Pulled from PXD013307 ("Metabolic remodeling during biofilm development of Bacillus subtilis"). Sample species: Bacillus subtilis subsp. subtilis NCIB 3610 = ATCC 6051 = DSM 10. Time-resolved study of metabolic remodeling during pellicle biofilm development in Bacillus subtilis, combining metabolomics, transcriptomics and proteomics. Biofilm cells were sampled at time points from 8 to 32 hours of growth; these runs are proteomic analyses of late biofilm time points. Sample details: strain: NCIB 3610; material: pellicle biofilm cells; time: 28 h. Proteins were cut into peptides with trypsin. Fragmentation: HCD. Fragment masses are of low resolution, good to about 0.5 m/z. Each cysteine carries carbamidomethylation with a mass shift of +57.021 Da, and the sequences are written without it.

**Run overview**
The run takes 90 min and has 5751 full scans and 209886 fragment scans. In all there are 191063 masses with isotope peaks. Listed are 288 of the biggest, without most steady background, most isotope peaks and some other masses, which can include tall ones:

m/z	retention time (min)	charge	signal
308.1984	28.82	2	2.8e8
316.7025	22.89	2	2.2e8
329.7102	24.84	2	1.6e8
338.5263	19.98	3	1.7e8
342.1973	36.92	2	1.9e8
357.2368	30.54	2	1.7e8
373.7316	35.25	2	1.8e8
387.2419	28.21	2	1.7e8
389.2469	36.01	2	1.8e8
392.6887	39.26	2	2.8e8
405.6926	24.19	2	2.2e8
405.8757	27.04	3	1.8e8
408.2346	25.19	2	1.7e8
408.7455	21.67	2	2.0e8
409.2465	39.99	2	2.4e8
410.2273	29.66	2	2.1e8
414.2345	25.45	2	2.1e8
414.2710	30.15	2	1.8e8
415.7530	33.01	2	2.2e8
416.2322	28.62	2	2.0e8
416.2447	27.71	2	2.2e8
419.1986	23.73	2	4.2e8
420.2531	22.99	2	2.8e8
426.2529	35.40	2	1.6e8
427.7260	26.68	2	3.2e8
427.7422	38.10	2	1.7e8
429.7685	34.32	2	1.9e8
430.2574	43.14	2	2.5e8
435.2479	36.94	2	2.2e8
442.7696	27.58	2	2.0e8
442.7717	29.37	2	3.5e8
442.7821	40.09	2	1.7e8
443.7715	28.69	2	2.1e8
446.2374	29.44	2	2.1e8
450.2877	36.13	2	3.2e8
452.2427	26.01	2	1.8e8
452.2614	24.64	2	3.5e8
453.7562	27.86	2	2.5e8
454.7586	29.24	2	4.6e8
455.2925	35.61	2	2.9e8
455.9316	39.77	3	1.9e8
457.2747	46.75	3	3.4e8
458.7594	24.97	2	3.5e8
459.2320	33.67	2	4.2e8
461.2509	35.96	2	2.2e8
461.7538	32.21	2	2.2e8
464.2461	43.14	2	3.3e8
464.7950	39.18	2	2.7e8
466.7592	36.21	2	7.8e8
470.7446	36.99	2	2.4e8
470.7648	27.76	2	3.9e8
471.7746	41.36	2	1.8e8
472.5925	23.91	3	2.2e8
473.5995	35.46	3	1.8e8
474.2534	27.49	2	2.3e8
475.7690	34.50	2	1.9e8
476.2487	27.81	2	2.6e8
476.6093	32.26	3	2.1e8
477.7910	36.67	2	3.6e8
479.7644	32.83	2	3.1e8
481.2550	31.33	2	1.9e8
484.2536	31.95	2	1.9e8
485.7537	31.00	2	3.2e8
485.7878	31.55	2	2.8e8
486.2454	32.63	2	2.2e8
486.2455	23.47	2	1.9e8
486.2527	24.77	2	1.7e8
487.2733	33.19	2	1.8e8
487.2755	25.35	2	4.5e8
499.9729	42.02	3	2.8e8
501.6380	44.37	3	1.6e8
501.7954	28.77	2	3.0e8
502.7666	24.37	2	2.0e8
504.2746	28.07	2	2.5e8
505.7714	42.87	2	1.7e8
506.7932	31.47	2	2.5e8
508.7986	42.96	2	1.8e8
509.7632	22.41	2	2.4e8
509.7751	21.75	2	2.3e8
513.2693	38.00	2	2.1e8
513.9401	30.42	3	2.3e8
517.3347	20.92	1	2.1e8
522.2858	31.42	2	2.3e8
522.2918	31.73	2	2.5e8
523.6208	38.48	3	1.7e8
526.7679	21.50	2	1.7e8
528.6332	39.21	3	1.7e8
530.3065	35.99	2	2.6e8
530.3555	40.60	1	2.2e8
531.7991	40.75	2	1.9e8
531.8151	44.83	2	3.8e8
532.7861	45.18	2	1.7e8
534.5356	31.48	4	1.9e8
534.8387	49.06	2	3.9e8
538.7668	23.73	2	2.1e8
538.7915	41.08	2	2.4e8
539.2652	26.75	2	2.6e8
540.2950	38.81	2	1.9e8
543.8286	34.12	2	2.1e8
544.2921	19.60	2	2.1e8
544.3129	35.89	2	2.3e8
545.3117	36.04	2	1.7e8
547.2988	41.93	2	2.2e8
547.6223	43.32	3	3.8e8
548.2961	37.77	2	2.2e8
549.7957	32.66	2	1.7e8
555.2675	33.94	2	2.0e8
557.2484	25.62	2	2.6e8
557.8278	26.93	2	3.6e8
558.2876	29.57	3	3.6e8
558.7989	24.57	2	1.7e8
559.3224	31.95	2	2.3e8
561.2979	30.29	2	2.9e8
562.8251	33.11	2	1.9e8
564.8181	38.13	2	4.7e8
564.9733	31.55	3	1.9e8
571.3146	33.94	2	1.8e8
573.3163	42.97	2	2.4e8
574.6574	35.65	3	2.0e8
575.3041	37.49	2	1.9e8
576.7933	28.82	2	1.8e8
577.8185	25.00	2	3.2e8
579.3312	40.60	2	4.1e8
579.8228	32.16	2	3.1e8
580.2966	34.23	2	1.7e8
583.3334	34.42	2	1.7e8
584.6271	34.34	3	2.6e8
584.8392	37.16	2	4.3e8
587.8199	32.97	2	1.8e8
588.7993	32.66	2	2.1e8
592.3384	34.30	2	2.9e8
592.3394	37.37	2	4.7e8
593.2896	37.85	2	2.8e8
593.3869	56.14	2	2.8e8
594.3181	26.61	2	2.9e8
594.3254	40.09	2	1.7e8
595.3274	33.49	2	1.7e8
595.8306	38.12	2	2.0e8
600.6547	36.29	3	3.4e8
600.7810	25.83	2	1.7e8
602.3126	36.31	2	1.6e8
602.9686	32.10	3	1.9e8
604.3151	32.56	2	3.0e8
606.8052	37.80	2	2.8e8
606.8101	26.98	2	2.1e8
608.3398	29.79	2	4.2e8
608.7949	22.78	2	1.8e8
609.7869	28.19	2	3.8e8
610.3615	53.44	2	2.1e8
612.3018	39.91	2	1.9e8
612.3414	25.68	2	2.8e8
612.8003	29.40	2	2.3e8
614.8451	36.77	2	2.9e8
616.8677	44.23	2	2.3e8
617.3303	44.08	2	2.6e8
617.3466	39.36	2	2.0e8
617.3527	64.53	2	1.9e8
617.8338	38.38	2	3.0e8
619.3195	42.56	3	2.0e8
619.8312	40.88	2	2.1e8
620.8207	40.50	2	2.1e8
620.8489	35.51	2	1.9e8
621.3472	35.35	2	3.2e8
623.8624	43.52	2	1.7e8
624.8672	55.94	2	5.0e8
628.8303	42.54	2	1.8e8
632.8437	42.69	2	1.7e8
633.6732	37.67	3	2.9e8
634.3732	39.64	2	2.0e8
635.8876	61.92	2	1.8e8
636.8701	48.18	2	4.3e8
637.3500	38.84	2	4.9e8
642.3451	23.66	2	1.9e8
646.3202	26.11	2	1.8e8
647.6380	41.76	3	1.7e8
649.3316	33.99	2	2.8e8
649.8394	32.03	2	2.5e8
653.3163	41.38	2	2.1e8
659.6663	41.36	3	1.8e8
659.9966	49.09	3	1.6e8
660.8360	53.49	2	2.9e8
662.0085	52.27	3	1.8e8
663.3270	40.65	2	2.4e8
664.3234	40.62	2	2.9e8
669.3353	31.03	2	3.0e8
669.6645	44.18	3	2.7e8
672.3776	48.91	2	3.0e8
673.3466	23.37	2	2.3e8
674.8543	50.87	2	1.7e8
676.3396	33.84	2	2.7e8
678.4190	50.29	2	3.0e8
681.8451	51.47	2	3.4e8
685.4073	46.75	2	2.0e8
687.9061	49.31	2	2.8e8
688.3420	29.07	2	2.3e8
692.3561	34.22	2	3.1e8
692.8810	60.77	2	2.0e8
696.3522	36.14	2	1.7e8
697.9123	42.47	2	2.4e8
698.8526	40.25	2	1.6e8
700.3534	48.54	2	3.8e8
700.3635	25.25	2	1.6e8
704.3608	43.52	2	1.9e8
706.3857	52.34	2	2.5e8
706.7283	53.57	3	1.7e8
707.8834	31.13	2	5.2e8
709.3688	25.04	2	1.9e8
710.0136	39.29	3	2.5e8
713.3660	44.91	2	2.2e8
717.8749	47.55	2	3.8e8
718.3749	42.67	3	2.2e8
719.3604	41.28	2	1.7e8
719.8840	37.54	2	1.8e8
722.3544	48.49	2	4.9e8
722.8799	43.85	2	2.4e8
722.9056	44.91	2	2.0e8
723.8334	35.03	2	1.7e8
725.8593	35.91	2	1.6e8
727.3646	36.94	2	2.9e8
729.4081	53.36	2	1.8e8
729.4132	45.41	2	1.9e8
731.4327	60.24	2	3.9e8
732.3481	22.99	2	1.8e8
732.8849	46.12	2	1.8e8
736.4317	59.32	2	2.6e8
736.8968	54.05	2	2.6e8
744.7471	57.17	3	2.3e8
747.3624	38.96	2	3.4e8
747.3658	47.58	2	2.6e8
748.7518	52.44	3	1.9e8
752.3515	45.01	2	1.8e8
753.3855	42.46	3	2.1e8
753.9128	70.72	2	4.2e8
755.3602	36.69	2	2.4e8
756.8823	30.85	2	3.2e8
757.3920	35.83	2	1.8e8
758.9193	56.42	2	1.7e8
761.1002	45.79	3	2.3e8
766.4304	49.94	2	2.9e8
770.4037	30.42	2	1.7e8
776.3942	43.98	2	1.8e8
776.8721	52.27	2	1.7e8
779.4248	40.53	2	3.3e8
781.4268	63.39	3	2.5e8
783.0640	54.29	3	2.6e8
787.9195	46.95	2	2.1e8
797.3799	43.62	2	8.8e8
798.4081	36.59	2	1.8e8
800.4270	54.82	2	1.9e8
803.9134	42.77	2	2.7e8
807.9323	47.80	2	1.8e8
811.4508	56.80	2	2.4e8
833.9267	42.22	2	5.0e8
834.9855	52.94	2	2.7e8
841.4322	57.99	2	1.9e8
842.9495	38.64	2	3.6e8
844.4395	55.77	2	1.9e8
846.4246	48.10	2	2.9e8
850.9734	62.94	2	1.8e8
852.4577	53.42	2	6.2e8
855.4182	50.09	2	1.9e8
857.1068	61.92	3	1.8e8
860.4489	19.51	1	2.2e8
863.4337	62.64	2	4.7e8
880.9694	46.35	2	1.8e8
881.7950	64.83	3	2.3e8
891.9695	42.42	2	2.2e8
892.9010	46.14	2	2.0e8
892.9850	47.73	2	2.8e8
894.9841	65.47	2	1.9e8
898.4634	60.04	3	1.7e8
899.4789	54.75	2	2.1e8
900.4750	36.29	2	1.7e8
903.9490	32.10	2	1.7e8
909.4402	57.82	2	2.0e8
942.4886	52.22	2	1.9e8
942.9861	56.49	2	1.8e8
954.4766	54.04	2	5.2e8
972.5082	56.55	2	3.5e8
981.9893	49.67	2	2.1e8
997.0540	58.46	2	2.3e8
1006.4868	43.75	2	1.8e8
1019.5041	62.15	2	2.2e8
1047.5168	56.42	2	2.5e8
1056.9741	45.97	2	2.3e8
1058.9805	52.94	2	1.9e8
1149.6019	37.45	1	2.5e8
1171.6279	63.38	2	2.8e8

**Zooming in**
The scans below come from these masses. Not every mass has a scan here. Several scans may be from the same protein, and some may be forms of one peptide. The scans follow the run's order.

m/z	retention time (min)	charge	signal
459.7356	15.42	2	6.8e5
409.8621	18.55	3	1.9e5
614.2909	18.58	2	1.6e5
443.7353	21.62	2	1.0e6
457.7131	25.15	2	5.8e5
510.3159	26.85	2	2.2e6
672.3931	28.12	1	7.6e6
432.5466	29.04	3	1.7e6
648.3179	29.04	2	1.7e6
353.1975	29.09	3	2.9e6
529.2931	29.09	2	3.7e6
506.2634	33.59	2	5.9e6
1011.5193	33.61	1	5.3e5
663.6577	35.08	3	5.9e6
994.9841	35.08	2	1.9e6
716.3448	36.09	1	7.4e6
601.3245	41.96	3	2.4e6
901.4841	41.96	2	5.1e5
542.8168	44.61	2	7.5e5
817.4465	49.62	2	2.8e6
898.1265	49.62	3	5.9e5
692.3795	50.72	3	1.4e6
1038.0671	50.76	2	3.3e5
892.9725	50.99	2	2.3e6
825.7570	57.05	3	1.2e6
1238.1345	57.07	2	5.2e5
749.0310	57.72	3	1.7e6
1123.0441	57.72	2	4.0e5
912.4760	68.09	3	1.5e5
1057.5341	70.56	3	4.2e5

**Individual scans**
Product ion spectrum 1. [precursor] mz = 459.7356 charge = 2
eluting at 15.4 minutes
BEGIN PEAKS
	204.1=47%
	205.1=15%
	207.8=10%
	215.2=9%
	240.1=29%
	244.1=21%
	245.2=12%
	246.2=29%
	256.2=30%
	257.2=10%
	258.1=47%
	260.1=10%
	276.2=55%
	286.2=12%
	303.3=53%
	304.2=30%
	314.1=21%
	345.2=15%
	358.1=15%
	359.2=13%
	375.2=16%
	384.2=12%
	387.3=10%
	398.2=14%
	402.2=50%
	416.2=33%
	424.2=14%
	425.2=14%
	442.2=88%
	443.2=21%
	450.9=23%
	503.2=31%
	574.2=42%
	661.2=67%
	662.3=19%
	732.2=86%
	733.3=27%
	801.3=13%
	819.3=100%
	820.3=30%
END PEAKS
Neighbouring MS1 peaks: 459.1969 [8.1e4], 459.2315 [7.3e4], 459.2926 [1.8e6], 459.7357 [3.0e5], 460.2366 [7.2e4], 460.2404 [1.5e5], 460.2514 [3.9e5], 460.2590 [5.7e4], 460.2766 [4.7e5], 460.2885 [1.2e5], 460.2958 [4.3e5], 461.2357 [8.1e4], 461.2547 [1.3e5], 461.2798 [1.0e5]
Fragment annotation:
- b3-18, 240.1
- y2, 246.2
- b3, 258.1
- b4, 345.2
- y3-17, 358.1
- y3, 375.2
- b5-18, 398.2
- b5, 416.2
- prec-18^2+, 450.9
- y4, 503.2
- y5, 574.2
- y6, 661.2
- y6 isotope, 662.3
- y7, 732.2
- y7 isotope, 733.3
- y8, 819.3
- y8 isotope, 820.3
Possible identities:
* VSASAQEAR	secure, 99%
Protein: Probable 3-hydroxyacyl-CoA dehydrogenase (fadN, O32178)

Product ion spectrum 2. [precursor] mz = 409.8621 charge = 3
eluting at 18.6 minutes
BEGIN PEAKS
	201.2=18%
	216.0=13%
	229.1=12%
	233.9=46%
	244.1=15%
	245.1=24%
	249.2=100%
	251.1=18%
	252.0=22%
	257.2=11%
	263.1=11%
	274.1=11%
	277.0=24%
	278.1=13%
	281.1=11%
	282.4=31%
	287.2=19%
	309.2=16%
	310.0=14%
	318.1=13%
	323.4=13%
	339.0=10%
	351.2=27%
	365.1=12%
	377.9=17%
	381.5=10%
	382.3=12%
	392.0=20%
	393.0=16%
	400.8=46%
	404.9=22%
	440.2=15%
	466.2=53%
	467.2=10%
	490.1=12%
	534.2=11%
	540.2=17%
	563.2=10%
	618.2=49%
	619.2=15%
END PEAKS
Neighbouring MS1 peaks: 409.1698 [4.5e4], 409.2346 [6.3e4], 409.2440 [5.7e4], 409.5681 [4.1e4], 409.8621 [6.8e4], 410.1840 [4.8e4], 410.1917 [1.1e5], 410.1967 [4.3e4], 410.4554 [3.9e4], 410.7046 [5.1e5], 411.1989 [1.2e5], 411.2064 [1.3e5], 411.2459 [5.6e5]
Fragment annotation:
- b4^2+, 233.9
- b5^2+, 282.4
- b3, 351.2
- b7^2+, 404.9
- b8^2+, 440.2
- b4, 466.2
- b4 isotope, 467.2
- y5, 534.2
- b5, 563.2
Possible identities:
* RGHDPMNAAMK	secure, 99%
Protein: Probable 3-hydroxyacyl-CoA dehydrogenase (fadN, O32178)

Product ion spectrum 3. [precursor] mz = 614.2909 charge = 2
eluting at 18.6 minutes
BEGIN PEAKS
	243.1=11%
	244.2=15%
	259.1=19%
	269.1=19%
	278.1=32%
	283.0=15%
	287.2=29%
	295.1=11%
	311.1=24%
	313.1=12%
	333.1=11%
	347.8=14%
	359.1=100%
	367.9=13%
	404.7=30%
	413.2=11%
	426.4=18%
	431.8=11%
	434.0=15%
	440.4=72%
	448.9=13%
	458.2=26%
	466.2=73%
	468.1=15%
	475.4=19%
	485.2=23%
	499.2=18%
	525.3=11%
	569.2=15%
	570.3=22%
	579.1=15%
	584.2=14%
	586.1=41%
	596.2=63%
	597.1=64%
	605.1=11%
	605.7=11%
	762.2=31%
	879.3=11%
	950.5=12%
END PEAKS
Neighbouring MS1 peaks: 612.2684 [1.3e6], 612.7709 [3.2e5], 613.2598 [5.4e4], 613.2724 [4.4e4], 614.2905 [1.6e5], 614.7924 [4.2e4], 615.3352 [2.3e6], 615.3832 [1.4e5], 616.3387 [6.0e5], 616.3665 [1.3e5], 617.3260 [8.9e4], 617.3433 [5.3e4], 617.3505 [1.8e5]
The same neutral mass as scan 2, in a different charge state and at about the same time. The peaks in common include that scan's b4, b7^2+ and b8^2+.
Fragment annotation:
- y2, 278.1
- b3-18 or y6^2+, 333.1
- b6^2+, 347.8
- b7^2+, 404.7
- b8^2+, 440.4
- b4, 466.2
- prec-18^2+, 605.1
- y7, 762.2
- b8, 879.3
- b9, 950.5
Possible identities:
* RGHDPMNAAMK	secure, 98%
Protein: Probable 3-hydroxyacyl-CoA dehydrogenase (fadN, O32178)

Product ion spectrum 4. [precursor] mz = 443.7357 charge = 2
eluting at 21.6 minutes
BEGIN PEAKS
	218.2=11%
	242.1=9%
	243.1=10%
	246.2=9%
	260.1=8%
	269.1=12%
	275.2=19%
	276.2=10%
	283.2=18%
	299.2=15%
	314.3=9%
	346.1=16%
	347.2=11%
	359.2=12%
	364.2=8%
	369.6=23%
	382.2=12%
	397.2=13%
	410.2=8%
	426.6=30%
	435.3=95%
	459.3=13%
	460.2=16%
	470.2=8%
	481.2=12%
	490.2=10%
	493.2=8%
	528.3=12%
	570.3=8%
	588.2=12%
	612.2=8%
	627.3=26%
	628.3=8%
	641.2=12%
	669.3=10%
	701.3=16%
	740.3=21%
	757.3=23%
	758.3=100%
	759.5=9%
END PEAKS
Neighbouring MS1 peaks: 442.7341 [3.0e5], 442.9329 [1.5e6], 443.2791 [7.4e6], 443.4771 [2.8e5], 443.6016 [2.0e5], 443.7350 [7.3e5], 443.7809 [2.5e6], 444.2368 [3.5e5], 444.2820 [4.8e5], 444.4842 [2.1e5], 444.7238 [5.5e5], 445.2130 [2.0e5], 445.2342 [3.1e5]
Fragment annotation:
- b2-18, 242.1
- b2-17, 243.1
- y2, 246.2
- b2, 260.1
- y5^2+, 314.3
- y3, 359.2
- b3, 397.2
- y4, 490.2
- y5, 627.3
- y5 isotope, 628.3
- b5, 641.2
- b6, 740.3
Possible identities:
* MQHMLVK	secure, 99%
Protein: Probable 3-hydroxyacyl-CoA dehydrogenase (fadN, O32178)

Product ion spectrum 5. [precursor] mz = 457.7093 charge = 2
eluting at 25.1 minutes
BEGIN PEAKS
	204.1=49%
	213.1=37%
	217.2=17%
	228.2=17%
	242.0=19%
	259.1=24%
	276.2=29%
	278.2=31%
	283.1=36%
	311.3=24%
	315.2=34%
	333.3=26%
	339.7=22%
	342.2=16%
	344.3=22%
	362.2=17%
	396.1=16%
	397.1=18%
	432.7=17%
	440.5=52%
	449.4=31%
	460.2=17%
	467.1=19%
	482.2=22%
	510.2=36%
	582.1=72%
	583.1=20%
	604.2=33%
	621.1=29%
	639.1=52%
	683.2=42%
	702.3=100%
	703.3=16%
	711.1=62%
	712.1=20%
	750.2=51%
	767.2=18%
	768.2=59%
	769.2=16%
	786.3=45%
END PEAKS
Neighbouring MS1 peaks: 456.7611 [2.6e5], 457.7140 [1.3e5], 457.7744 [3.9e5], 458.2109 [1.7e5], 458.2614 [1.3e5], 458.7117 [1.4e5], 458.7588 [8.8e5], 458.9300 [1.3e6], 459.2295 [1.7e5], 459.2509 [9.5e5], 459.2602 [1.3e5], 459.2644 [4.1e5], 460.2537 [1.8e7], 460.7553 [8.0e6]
Fragment annotation:
- b2-17, 259.1
- b2, 276.2
- y2, 278.2
- y4, 510.2
- y5, 639.1
- b6-18 or y6-17, 750.2
- y6, 767.2
- b6, 768.2
- b6 isotope, 769.2
Possible identities:
* FQETMMK	probable, 90%
Protein: Probable 3-hydroxyacyl-CoA dehydrogenase (fadN, O32178)

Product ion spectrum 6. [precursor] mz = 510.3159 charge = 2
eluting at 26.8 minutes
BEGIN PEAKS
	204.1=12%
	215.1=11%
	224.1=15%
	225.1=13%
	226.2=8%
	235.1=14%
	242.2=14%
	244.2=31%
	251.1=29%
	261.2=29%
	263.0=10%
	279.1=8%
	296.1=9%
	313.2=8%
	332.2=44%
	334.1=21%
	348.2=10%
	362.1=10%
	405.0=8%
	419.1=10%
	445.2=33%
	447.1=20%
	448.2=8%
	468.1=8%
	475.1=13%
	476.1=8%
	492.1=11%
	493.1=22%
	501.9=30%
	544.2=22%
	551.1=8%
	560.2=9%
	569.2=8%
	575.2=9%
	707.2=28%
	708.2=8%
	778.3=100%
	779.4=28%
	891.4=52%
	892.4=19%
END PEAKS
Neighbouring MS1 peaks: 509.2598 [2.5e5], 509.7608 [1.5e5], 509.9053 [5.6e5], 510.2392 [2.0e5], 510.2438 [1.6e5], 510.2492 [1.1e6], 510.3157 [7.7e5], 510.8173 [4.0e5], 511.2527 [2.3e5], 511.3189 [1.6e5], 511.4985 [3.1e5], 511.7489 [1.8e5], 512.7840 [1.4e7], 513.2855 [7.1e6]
Fragment annotation:
- y2, 204.1
- b2-18, 224.1
- b2, 242.2
- y3, 261.2
- b5-18^2+, 279.1
- b3-17, 296.1
- b3, 313.2
- y4, 332.2
- y5, 445.2
- y6, 544.2
- b5, 575.2
- y7, 707.2
- y7 isotope, 708.2
- y8, 778.3
- y8 isotope, 779.4
- y9, 891.4
- y9 isotope, 892.4
Possible identities:
* KLAYVIAGGK	secure, 99%
Protein: Probable 3-hydroxyacyl-CoA dehydrogenase (fadN, O32178)

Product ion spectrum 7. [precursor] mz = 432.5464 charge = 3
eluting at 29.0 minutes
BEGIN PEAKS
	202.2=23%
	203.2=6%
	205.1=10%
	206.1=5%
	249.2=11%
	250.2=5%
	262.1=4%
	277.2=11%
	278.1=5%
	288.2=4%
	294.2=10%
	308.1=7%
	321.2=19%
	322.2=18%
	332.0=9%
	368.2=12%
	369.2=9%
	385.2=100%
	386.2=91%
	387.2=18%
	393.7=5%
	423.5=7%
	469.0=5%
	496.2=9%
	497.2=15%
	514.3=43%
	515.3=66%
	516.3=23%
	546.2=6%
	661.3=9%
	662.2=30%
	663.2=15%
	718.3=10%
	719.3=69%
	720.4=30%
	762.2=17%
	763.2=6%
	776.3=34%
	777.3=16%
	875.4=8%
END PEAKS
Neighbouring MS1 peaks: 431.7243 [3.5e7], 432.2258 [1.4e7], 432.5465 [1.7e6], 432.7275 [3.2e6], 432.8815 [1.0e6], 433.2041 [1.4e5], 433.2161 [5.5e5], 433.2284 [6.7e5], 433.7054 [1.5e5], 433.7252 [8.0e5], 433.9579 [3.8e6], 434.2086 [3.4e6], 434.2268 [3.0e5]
Fragment annotation:
- y3^2+, 205.1
- y2-17, 277.2
- y2, 294.2
- y4, 546.2
- y6, 762.2
- y6 isotope, 763.2
- y7, 875.4
Possible identities:
* LSGYISEHDFK	probable, 90%
Protein: Probable 3-hydroxyacyl-CoA dehydrogenase (fadN, O32178)

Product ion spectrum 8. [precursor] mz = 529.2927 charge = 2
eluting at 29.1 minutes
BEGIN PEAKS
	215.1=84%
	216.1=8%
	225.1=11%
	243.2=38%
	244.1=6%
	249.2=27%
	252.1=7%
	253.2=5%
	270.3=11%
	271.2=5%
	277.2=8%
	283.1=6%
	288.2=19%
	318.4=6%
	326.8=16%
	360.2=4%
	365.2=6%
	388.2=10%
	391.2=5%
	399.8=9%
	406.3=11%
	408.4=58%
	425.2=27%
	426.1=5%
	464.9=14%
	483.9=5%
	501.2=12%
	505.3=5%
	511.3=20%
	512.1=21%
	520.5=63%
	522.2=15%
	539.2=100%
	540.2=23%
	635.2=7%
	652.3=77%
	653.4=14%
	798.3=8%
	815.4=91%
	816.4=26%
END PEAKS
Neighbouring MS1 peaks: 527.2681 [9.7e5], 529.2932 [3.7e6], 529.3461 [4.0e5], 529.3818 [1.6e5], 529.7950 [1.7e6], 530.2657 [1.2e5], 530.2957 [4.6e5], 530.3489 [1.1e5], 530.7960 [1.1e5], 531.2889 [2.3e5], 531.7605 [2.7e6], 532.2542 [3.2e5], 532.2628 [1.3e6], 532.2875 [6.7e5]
Fragment annotation:
- a2, 215.1
- b2-18, 225.1
- b2, 243.2
- y4^2+ or y2-18, 270.3
- y2, 288.2
- y5^2+, 326.8
- b3-18, 388.2
- b3, 406.3
- y6^2+, 408.4
- y3, 425.2
- y3 isotope, 426.1
- y7^2+, 464.9
- b4-18, 501.2
- prec-18^2+, 520.5
- y4-17, 522.2
- y4, 539.2
- y4 isotope, 540.2
- y5-17, 635.2
- y5, 652.3
- y5 isotope, 653.4
- y6-17, 798.3
- y6, 815.4
- y6 isotope, 816.4
Possible identities:
* ELYINHLR	secure, 99%
Protein: Probable 3-hydroxyacyl-CoA dehydrogenase (fadN, O32178)

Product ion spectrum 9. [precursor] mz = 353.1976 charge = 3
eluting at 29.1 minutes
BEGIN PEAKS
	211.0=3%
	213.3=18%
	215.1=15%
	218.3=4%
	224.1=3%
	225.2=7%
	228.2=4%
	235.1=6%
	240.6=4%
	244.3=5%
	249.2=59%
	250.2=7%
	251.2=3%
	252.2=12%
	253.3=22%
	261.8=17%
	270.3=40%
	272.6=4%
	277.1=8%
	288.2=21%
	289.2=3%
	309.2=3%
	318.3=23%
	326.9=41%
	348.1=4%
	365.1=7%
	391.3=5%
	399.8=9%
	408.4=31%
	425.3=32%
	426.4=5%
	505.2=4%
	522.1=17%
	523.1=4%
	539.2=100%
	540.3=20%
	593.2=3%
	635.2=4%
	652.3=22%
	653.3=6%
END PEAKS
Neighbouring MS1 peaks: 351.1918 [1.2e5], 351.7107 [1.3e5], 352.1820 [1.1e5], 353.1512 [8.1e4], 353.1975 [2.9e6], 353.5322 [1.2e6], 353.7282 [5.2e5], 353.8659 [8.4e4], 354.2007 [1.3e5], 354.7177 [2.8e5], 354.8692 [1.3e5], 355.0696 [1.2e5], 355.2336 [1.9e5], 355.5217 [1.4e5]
Same neutral mass as scan 8, in a different charge state and at about the same time. The peaks in common include that scan's y2, y3, y4, y5, y5^2+ and y6^2+.
Fragment annotation:
- y3^2+, 213.3
- a2, 215.1
- b2-18, 225.2
- y4^2+, 270.3
- y2, 288.2
- y5^2+, 326.9
- y6^2+, 408.4
- y3, 425.3
- y3 isotope, 426.4
- y4, 539.2
- y4 isotope, 540.3
- y5, 652.3
- y5 isotope, 653.3
Possible identities:
* ELYINHLR	secure, 99%
Protein: Probable 3-hydroxyacyl-CoA dehydrogenase (fadN, O32178)

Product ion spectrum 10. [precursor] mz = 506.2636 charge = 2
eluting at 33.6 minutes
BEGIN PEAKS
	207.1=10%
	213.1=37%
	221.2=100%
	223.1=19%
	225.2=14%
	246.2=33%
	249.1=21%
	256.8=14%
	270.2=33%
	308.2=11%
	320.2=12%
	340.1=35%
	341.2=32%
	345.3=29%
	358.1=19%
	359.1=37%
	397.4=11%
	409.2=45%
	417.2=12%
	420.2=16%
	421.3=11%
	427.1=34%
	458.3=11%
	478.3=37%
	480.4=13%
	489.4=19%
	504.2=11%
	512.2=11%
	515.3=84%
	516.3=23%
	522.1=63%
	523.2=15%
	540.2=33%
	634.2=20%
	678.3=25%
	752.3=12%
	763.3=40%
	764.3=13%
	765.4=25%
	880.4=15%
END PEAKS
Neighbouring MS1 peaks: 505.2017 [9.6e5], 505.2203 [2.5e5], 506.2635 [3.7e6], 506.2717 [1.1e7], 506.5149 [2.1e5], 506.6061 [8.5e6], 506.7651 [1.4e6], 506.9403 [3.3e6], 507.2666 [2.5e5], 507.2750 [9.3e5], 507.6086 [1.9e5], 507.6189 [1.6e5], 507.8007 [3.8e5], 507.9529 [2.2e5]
Fragment annotation:
- a2, 221.2
- b2, 249.1
- y4, 420.2
- y6, 634.2
- y7, 763.3
- y7 isotope, 764.3
Possible identities:
* TFETIAMAK	probable, 90%
Protein: Probable 3-hydroxyacyl-CoA dehydrogenase (fadN, O32178)

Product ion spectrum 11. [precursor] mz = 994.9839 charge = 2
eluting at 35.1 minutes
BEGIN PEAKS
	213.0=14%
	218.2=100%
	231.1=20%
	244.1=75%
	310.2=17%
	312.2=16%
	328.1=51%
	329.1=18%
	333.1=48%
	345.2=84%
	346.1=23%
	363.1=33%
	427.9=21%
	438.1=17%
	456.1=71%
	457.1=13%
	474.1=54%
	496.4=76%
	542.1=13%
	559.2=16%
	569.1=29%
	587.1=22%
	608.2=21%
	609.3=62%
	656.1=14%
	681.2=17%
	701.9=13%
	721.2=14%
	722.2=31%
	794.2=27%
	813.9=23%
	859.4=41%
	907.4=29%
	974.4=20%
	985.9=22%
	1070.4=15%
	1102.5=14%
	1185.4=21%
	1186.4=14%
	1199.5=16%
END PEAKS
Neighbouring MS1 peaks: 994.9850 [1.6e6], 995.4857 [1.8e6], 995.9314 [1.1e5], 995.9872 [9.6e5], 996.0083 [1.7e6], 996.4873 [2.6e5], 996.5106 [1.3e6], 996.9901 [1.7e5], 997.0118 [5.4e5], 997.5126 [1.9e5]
Fragment annotation:
- b2-18, 213.0
- y2, 218.2
- b2, 231.1
- b3-18, 328.1
- y3, 333.1
- b4-18, 456.1
- b4, 474.1
- y4, 496.4
- a5, 559.2
- b5-18, 569.1
- b5, 587.1
- y5, 609.3
- b6-18, 656.1
- y12^2+, 701.9
- y6, 722.2
- y7, 859.4
- y8, 974.4
- prec-18^2+, 985.9
- y9, 1102.5
- y10-17, 1199.5
Possible identities:
* ETDQISVNQDHLLYDAK	secure, 99%
Protein: Probable 3-hydroxyacyl-CoA dehydrogenase (fadN, O32178)

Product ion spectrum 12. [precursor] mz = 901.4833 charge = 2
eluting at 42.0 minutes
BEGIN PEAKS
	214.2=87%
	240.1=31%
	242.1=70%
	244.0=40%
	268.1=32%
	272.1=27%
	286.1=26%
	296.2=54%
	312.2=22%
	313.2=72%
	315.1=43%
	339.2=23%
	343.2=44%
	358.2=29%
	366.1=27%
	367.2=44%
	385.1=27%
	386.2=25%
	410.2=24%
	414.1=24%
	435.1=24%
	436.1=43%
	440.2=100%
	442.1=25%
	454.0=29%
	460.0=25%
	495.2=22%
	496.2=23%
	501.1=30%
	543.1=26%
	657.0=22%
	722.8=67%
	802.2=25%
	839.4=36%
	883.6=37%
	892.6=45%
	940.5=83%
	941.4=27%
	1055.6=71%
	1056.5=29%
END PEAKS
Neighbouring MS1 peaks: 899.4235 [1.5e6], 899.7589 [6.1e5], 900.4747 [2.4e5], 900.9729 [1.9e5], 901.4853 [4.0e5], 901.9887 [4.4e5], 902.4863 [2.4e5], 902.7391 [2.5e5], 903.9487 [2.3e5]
Fragment annotation:
- a2, 214.2
- b2, 242.1
- b3-17, 296.2
- b3, 313.2
- y3, 343.2
- b4-18, 366.1
- b4-17, 367.2
- y4, 440.2
- y7, 839.4
- prec-18^2+, 892.6
- y8, 940.5
- y8 isotope, 941.4
- y9, 1055.6
- y9 isotope, 1056.5
Possible identities:
* QLAASLYDTGWRPPVK	probable, 90%
Protein: Probable 3-hydroxyacyl-CoA dehydrogenase (fadN, O32178)

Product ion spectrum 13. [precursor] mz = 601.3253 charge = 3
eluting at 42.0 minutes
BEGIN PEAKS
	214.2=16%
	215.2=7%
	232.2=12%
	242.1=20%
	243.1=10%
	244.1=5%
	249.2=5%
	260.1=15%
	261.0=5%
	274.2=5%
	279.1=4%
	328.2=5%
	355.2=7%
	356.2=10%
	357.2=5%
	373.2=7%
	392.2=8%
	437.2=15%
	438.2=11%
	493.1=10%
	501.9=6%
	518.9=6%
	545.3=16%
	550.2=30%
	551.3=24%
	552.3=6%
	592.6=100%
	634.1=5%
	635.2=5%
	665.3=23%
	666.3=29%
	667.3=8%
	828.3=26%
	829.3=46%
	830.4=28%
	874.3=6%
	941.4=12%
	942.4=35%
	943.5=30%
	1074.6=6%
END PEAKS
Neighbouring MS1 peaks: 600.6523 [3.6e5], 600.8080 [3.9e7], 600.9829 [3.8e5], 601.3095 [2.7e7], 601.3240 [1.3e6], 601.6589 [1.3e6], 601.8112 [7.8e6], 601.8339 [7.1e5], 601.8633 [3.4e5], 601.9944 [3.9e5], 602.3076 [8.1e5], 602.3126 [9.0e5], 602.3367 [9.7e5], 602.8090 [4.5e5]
Fragment annotation:
- a2, 214.2
- b2, 242.1
- a4, 356.2
- y6^2+, 392.2
- b10-18^2+, 501.9
- y11^2+, 666.3
- b15^2+ or y15-18^2+, 828.3
Possible identities:
* QLAASLYDTGWRPPVK	uncertain, 55%
* MKIKSIEPTPSPNTMK	outside chance, 20%
Protein: Probable 3-hydroxyacyl-CoA dehydrogenase (fadN, O32178), if the peptide is right

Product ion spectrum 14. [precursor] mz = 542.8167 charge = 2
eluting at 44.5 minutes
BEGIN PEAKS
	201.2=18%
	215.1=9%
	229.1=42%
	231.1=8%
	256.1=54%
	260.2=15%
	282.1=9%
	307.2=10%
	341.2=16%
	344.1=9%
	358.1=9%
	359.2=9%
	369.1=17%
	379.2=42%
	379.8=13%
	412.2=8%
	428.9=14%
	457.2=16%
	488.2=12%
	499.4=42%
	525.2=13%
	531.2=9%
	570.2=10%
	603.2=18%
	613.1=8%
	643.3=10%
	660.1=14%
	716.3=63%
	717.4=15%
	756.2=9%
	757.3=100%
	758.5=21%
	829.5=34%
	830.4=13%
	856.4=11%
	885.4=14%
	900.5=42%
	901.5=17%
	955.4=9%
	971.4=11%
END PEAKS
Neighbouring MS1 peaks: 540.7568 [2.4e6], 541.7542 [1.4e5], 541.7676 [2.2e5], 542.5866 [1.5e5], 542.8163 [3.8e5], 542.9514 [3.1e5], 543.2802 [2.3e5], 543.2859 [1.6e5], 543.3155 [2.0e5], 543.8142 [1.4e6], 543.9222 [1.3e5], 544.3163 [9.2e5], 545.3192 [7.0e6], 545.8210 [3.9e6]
Fragment annotation:
- b3, 256.1
- y2, 260.2
- y3-18 or a4, 341.2
- b4, 369.1
- y4, 488.2
- y9^2+, 499.4
- y5, 603.2
- y6, 716.3
- y6 isotope, 717.4
- y7, 829.5
- y7 isotope, 830.4
- y8, 900.5
- y8 isotope, 901.5
Possible identities:
* SPAILDEVIK	secure, 99%
Protein: Probable capsular polysaccharide biosynthesis protein YwqC (ywqC, P96715)

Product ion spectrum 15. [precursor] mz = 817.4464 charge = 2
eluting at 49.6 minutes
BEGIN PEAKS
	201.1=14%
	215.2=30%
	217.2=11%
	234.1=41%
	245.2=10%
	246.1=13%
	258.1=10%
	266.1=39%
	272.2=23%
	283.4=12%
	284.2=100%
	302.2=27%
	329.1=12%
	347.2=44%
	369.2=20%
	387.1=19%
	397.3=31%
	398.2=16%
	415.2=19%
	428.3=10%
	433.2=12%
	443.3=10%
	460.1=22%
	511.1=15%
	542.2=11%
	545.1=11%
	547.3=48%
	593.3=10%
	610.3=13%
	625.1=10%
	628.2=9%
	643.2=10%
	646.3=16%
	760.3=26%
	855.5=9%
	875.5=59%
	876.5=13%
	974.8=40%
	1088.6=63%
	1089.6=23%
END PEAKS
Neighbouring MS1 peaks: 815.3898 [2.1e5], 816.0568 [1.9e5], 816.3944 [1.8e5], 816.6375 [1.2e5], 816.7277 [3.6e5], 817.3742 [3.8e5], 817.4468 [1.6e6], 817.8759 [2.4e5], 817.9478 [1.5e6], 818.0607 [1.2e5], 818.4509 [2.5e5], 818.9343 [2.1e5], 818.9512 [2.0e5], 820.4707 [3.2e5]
Fragment annotation:
- b2, 215.2
- y2-17, 217.2
- y2, 234.1
- b3-18, 284.2
- b3, 302.2
- y3-18, 329.1
- y3, 347.2
- b4-18, 397.3
- b4, 415.2
- y4-17, 443.3
- y5, 547.3
- y11^2+, 610.3
- b6-17, 643.2
- y6, 646.3
- y7, 760.3
- y8, 875.5
- y8 isotope, 876.5
- y10, 1088.6
- y10 isotope, 1089.6
Possible identities:
* ITSIMNVDNVSILSK	secure, 99%
Protein: Probable capsular polysaccharide biosynthesis protein YwqC (ywqC, P96715)

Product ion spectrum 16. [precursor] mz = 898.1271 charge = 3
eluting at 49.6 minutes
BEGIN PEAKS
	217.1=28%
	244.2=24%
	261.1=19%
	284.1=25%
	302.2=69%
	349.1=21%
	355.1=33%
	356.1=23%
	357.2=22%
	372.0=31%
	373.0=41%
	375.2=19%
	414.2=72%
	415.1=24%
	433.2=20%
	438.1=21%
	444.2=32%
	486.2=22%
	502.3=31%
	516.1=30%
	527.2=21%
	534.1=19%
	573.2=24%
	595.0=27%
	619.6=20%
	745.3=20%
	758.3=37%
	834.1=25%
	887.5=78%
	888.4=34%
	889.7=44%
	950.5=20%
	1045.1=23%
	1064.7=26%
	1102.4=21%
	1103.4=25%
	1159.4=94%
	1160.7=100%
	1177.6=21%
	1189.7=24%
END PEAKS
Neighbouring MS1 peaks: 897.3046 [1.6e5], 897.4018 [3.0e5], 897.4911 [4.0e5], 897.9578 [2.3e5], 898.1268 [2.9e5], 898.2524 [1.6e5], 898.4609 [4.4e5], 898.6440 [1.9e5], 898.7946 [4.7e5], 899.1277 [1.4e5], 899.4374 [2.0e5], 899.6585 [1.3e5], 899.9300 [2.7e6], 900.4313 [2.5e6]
Fragment annotation:
- b7^2+, 373.0
- y4, 414.2
- y4 isotope, 415.1
- b4-17, 433.2
- b9^2+ or y8^2+, 444.2
- y5, 527.2
- b12^2+, 595.0
- b7, 745.3
- y7, 758.3
- y8 or b9, 887.5
- y22-18^2+, 1064.7
- y11, 1102.4
- y12, 1159.4
Possible identities:
* YSAKPVVAAPFGMTLGGGTEACLPAAR	probable, 90%
Protein: Probable 3-hydroxyacyl-CoA dehydrogenase (fadN, O32178)

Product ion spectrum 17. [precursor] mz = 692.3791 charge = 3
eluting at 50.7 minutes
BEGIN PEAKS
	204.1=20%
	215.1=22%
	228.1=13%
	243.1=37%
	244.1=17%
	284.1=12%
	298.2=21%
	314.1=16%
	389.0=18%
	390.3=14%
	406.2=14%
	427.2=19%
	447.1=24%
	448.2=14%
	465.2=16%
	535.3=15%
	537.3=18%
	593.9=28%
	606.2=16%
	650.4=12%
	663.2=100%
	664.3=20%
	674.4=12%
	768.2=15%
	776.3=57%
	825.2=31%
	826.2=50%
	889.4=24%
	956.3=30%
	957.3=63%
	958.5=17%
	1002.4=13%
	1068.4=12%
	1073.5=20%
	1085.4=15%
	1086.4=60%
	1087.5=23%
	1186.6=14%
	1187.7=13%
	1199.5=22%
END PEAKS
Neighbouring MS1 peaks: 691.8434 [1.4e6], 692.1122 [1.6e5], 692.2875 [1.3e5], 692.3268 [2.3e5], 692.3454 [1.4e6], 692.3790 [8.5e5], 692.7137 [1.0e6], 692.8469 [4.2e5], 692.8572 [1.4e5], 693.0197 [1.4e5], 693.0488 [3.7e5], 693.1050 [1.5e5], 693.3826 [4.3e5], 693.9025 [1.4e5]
Fragment annotation:
- b2, 228.1
- b4-18 or y3, 406.2
- y4, 535.3
- y10^2+ or b11^2+, 537.3
- b12^2+, 593.9
- y5, 606.2
- b13^2+, 650.4
- y6, 663.2
- y6 isotope, 664.3
- b8, 768.2
- y7, 776.3
- y16^2+, 826.2
- y8, 889.4
- b10 or y9, 1002.4
- y10 or b11, 1073.5
- b12, 1186.6
- b12 isotope, 1187.7
Possible identities:
* VKVPGETGYAALLLGAEQMK	secure, 99%
Protein: Probable 3-hydroxyacyl-CoA dehydrogenase (fadN, O32178)

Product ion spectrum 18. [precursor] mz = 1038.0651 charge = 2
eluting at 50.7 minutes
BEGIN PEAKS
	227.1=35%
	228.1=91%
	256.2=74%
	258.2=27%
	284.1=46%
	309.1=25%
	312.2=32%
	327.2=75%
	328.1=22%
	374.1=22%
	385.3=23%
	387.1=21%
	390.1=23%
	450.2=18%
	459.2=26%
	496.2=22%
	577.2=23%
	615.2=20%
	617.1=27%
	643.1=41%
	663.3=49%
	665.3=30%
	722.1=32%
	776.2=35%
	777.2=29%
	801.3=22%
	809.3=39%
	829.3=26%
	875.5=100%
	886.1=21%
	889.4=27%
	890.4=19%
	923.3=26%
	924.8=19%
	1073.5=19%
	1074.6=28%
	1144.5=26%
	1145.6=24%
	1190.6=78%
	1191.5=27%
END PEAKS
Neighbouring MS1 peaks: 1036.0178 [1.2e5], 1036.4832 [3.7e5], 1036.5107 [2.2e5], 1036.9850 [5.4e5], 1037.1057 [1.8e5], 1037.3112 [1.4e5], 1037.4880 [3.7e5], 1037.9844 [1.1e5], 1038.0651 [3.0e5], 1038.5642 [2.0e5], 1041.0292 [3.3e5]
Same neutral mass as scan 17, at another charge and at about the same time. Shared peaks include scan 17's b2, y6, y7 and y8.
Fragment annotation:
- b2, 228.1
- b3-18, 309.1
- b3, 327.2
- y6, 663.3
- y7, 776.2
- y8, 889.4
- y8 isotope, 890.4
- y10 or b11, 1073.5
- y11, 1144.5
Possible identities:
* VKVPGETGYAALLLGAEQMK	probable, 90%
Protein: Probable 3-hydroxyacyl-CoA dehydrogenase (fadN, O32178)

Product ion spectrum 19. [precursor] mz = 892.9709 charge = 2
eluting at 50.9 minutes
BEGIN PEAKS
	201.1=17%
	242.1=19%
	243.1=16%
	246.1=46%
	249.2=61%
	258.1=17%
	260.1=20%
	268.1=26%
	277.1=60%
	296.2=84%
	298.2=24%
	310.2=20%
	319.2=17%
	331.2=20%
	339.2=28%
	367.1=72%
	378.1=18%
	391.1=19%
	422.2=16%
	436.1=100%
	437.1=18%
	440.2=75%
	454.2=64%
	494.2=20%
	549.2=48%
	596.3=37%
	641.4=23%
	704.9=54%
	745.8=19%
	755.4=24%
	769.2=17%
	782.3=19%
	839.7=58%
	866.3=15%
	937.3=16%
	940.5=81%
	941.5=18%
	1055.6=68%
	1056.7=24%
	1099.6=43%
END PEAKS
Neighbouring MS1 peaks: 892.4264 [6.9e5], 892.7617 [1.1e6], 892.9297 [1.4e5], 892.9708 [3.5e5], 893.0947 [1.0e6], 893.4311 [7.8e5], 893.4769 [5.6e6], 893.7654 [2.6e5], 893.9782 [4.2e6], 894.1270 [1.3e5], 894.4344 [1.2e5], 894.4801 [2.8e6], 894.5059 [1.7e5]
Compared with scan 12, this peptide measures about 17.02 Da lighter. Shared peaks include that scan's y4, y7, y8 and y9. Shifted by that mass: scan 12's b3 to 296.2.
Fragment annotation:
- y2, 246.1
- a3, 268.1
- b3, 296.2
- a4, 339.2
- b4, 367.1
- y4-18, 422.2
- b5-18, 436.1
- y4, 440.2
- b5, 454.2
- b6-18, 549.2
- y5, 596.3
- y13^2+, 745.8
- y6, 782.3
- y7, 839.7
- y8, 940.5
- y8 isotope, 941.5
- y9, 1055.6
- y9 isotope, 1056.7
Possible identities:
* [Gln->pyro-Glu]-QLAASLYDTGWRPPVK	secure, 99%
Protein: Probable 3-hydroxyacyl-CoA dehydrogenase (fadN, O32178)

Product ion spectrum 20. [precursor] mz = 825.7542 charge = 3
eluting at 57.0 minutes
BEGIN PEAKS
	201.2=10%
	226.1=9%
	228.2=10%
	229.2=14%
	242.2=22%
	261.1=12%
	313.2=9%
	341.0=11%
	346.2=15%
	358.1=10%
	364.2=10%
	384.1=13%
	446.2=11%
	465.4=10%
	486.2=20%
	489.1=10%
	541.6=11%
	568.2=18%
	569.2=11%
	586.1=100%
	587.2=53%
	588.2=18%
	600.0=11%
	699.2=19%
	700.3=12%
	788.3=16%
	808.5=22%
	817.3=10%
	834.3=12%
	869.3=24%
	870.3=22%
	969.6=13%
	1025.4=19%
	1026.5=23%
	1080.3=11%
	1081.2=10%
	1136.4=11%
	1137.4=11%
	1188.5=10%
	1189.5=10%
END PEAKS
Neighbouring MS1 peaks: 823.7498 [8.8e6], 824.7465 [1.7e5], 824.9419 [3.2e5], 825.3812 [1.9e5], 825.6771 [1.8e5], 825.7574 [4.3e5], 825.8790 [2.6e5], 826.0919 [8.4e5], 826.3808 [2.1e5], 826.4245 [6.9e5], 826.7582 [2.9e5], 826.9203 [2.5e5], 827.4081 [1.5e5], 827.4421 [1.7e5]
Fragment annotation:
- b2, 242.2
- y2, 261.1
- b3, 313.2
- y4-17, 358.1
- b4, 384.1
- y6, 489.1
- y7-18 or b11^2+, 568.2
- y7, 586.1
- y8, 699.2
- b8-17, 817.3
- b8, 834.3
- y10, 869.3
- y12, 1025.4
Possible identities:
* IQAASEAYMGLVESGVGLIPGGGGNK	probable, 90%
Protein: Probable 3-hydroxyacyl-CoA dehydrogenase (fadN, O32178)

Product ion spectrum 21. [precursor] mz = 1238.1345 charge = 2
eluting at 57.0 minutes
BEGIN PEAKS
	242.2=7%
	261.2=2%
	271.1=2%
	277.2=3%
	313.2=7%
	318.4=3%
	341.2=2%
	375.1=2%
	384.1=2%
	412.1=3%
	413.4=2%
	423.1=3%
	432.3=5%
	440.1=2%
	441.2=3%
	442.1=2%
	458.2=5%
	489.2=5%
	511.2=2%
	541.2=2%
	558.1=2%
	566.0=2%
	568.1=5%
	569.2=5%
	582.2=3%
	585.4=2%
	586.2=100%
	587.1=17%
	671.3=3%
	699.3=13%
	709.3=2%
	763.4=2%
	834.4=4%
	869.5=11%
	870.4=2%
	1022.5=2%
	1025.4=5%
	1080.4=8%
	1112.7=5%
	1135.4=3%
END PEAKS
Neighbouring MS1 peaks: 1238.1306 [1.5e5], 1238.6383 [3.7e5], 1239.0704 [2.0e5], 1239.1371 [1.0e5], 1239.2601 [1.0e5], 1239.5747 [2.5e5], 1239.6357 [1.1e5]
The same neutral mass as scan 20, in a different charge state and at about the same time. The peaks in common include that scan's b4, b8, y2, y6, y7, y8, y10 and y12.
Fragment annotation:
- b2, 242.2
- y2, 261.2
- b3, 313.2
- y4, 375.1
- b4, 384.1
- y5, 432.3
- y6, 489.2
- b6-18, 582.2
- y7, 586.2
- y7 isotope, 587.1
- b7, 671.3
- y8, 699.3
- b8, 834.4
- y10, 869.5
- y10 isotope, 870.4
- b10, 1022.5
- y12, 1025.4
- y13, 1112.7
- b11, 1135.4
Possible identities:
* IQAASEAYMGLVESGVGLIPGGGGNK	secure, 99%
Protein: Probable 3-hydroxyacyl-CoA dehydrogenase (fadN, O32178)

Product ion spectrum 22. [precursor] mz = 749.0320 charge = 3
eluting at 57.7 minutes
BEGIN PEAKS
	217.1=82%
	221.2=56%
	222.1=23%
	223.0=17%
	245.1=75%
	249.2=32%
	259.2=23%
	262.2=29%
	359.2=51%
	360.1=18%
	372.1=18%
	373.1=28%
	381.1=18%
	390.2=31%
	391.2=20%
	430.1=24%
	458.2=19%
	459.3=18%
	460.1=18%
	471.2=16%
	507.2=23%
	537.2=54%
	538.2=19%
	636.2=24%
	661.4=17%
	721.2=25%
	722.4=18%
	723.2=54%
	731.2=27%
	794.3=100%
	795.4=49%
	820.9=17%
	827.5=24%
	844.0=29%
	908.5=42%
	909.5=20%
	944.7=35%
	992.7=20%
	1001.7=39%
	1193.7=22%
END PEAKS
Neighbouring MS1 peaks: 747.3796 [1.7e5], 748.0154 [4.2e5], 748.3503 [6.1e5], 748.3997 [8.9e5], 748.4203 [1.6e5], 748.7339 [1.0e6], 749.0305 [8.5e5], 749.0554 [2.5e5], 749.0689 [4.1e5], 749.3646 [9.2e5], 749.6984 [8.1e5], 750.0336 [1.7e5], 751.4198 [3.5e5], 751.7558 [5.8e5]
Fragment annotation:
- a2, 217.1
- b2, 245.1
- y2, 262.2
- b3, 359.2
- b3 isotope, 360.1
- y3-18, 372.1
- y3-17, 373.1
- y3, 390.2
- b4, 430.1
- y4, 537.2
- y4 isotope, 538.2
- y6, 723.2
- b7, 731.2
- y7, 794.3
- y7 isotope, 795.4
- y16^2+, 844.0
- y17^2+, 908.5
- b19^2+, 992.7
- y11, 1193.7
Possible identities:
* DENAETAAHIANTIASVFQDK	secure, 99%
Protein: Probable capsular polysaccharide biosynthesis protein YwqC (ywqC, P96715)

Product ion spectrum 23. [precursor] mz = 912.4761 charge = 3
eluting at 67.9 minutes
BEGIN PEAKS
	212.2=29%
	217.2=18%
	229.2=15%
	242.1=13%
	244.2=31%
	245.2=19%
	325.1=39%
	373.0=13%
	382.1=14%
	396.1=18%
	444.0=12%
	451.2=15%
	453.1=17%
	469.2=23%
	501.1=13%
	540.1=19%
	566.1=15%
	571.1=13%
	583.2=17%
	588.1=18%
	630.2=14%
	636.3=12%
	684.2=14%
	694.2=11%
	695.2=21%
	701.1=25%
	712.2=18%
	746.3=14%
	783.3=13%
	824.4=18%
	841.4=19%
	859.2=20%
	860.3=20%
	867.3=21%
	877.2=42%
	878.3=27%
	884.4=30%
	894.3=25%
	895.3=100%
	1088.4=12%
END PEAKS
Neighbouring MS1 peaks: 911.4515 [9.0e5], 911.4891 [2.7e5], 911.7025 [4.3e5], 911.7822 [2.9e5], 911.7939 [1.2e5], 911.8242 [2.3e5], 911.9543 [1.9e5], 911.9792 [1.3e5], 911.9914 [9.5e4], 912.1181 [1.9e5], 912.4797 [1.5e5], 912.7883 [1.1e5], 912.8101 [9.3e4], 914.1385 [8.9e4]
Fragment annotation: -
Possible identities: not identified

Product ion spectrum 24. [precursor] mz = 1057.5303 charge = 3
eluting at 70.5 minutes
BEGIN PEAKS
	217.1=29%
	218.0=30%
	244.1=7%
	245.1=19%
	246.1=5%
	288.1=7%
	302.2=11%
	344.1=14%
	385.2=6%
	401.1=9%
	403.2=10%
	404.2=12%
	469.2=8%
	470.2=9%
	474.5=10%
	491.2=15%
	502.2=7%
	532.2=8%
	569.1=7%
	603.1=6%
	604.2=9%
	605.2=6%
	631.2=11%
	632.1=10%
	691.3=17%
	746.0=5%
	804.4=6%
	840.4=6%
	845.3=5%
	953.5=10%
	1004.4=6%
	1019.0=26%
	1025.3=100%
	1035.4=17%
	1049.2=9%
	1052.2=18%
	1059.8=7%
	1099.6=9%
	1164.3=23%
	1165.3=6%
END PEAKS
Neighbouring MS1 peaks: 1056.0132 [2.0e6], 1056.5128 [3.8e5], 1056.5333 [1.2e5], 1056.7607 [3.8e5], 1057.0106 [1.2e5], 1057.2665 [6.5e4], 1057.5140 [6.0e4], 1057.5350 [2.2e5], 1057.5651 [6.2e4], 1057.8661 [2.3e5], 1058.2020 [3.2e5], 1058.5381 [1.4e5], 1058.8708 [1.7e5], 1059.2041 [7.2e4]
Fragment annotation:
- y2, 218.0
- b3, 344.1
- b4, 401.1
- y8^2+, 403.2
- y4, 404.2
- y5, 491.2
- b5, 502.2
- y6, 604.2
- b6, 631.2
- y7, 691.3
- y8, 804.4
- y15^2+, 840.4
- b8, 845.3
- y10-18, 1004.4
- y18-18^2+, 1025.3
Possible identities:
* VPFGTEVDEEYLLEIEREAFLSLSGEAK	probable, 90%
Protein: Probable 3-hydroxyacyl-CoA dehydrogenase (fadN, O32178)

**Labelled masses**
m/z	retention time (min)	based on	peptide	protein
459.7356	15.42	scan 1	VSASAQEAR	fadN
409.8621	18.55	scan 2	RGHDPMNAAMK	fadN
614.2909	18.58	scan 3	RGHDPMNAAMK	fadN
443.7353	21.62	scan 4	MQHMLVK	fadN
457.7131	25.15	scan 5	FQETMMK	fadN
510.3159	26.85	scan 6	KLAYVIAGGK	fadN
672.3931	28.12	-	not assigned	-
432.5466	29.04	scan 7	LSGYISEHDFK	fadN
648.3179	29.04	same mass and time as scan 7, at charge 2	LSGYISEHDFK	fadN
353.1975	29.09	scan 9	ELYINHLR	fadN
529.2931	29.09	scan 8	ELYINHLR	fadN
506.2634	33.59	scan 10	TFETIAMAK	fadN
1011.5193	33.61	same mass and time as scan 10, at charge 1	TFETIAMAK	fadN
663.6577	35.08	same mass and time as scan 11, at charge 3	ETDQISVNQDHLLYDAK	fadN
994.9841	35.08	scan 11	ETDQISVNQDHLLYDAK	fadN
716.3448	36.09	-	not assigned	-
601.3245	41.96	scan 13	QLAASLYDTGWRPPVK (uncertain)	fadN, if the peptide is right
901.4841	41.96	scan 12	QLAASLYDTGWRPPVK	fadN
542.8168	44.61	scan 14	SPAILDEVIK	ywqC
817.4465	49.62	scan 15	ITSIMNVDNVSILSK	ywqC
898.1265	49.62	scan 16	YSAKPVVAAPFGMTLGGGTEACLPAAR	fadN
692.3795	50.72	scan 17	VKVPGETGYAALLLGAEQMK	fadN
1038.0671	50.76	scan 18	VKVPGETGYAALLLGAEQMK	fadN
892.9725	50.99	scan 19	[Gln->pyro-Glu]-QLAASLYDTGWRPPVK	fadN
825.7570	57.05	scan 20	IQAASEAYMGLVESGVGLIPGGGGNK	fadN
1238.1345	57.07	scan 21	IQAASEAYMGLVESGVGLIPGGGGNK	fadN
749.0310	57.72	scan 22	DENAETAAHIANTIASVFQDK	ywqC
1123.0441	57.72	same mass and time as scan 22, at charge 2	DENAETAAHIANTIASVFQDK	ywqC
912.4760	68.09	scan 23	not assigned	-
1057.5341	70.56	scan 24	VPFGTEVDEEYLLEIEREAFLSLSGEAK	fadN

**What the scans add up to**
- Scans 1, 2, 3, 4, 5, 6, 7, 8, 9, 10, 11, 12, 16, 17, 18, 19, 20, 21 and 24: 14 peptides of Probable 3-hydroxyacyl-CoA dehydrogenase (fadN, O32178). These scans cover residues 561-567, 570-659, 666-698, 701-731, 735-772 and 777-783 of its 789 residues. Scan 13 may belong here too.
- Scans 14, 15 and 22: 3 peptides of Probable capsular polysaccharide biosynthesis protein YwqC (ywqC, P96715). These scans cover residues 83-92 and 124-159 of its 248 residues.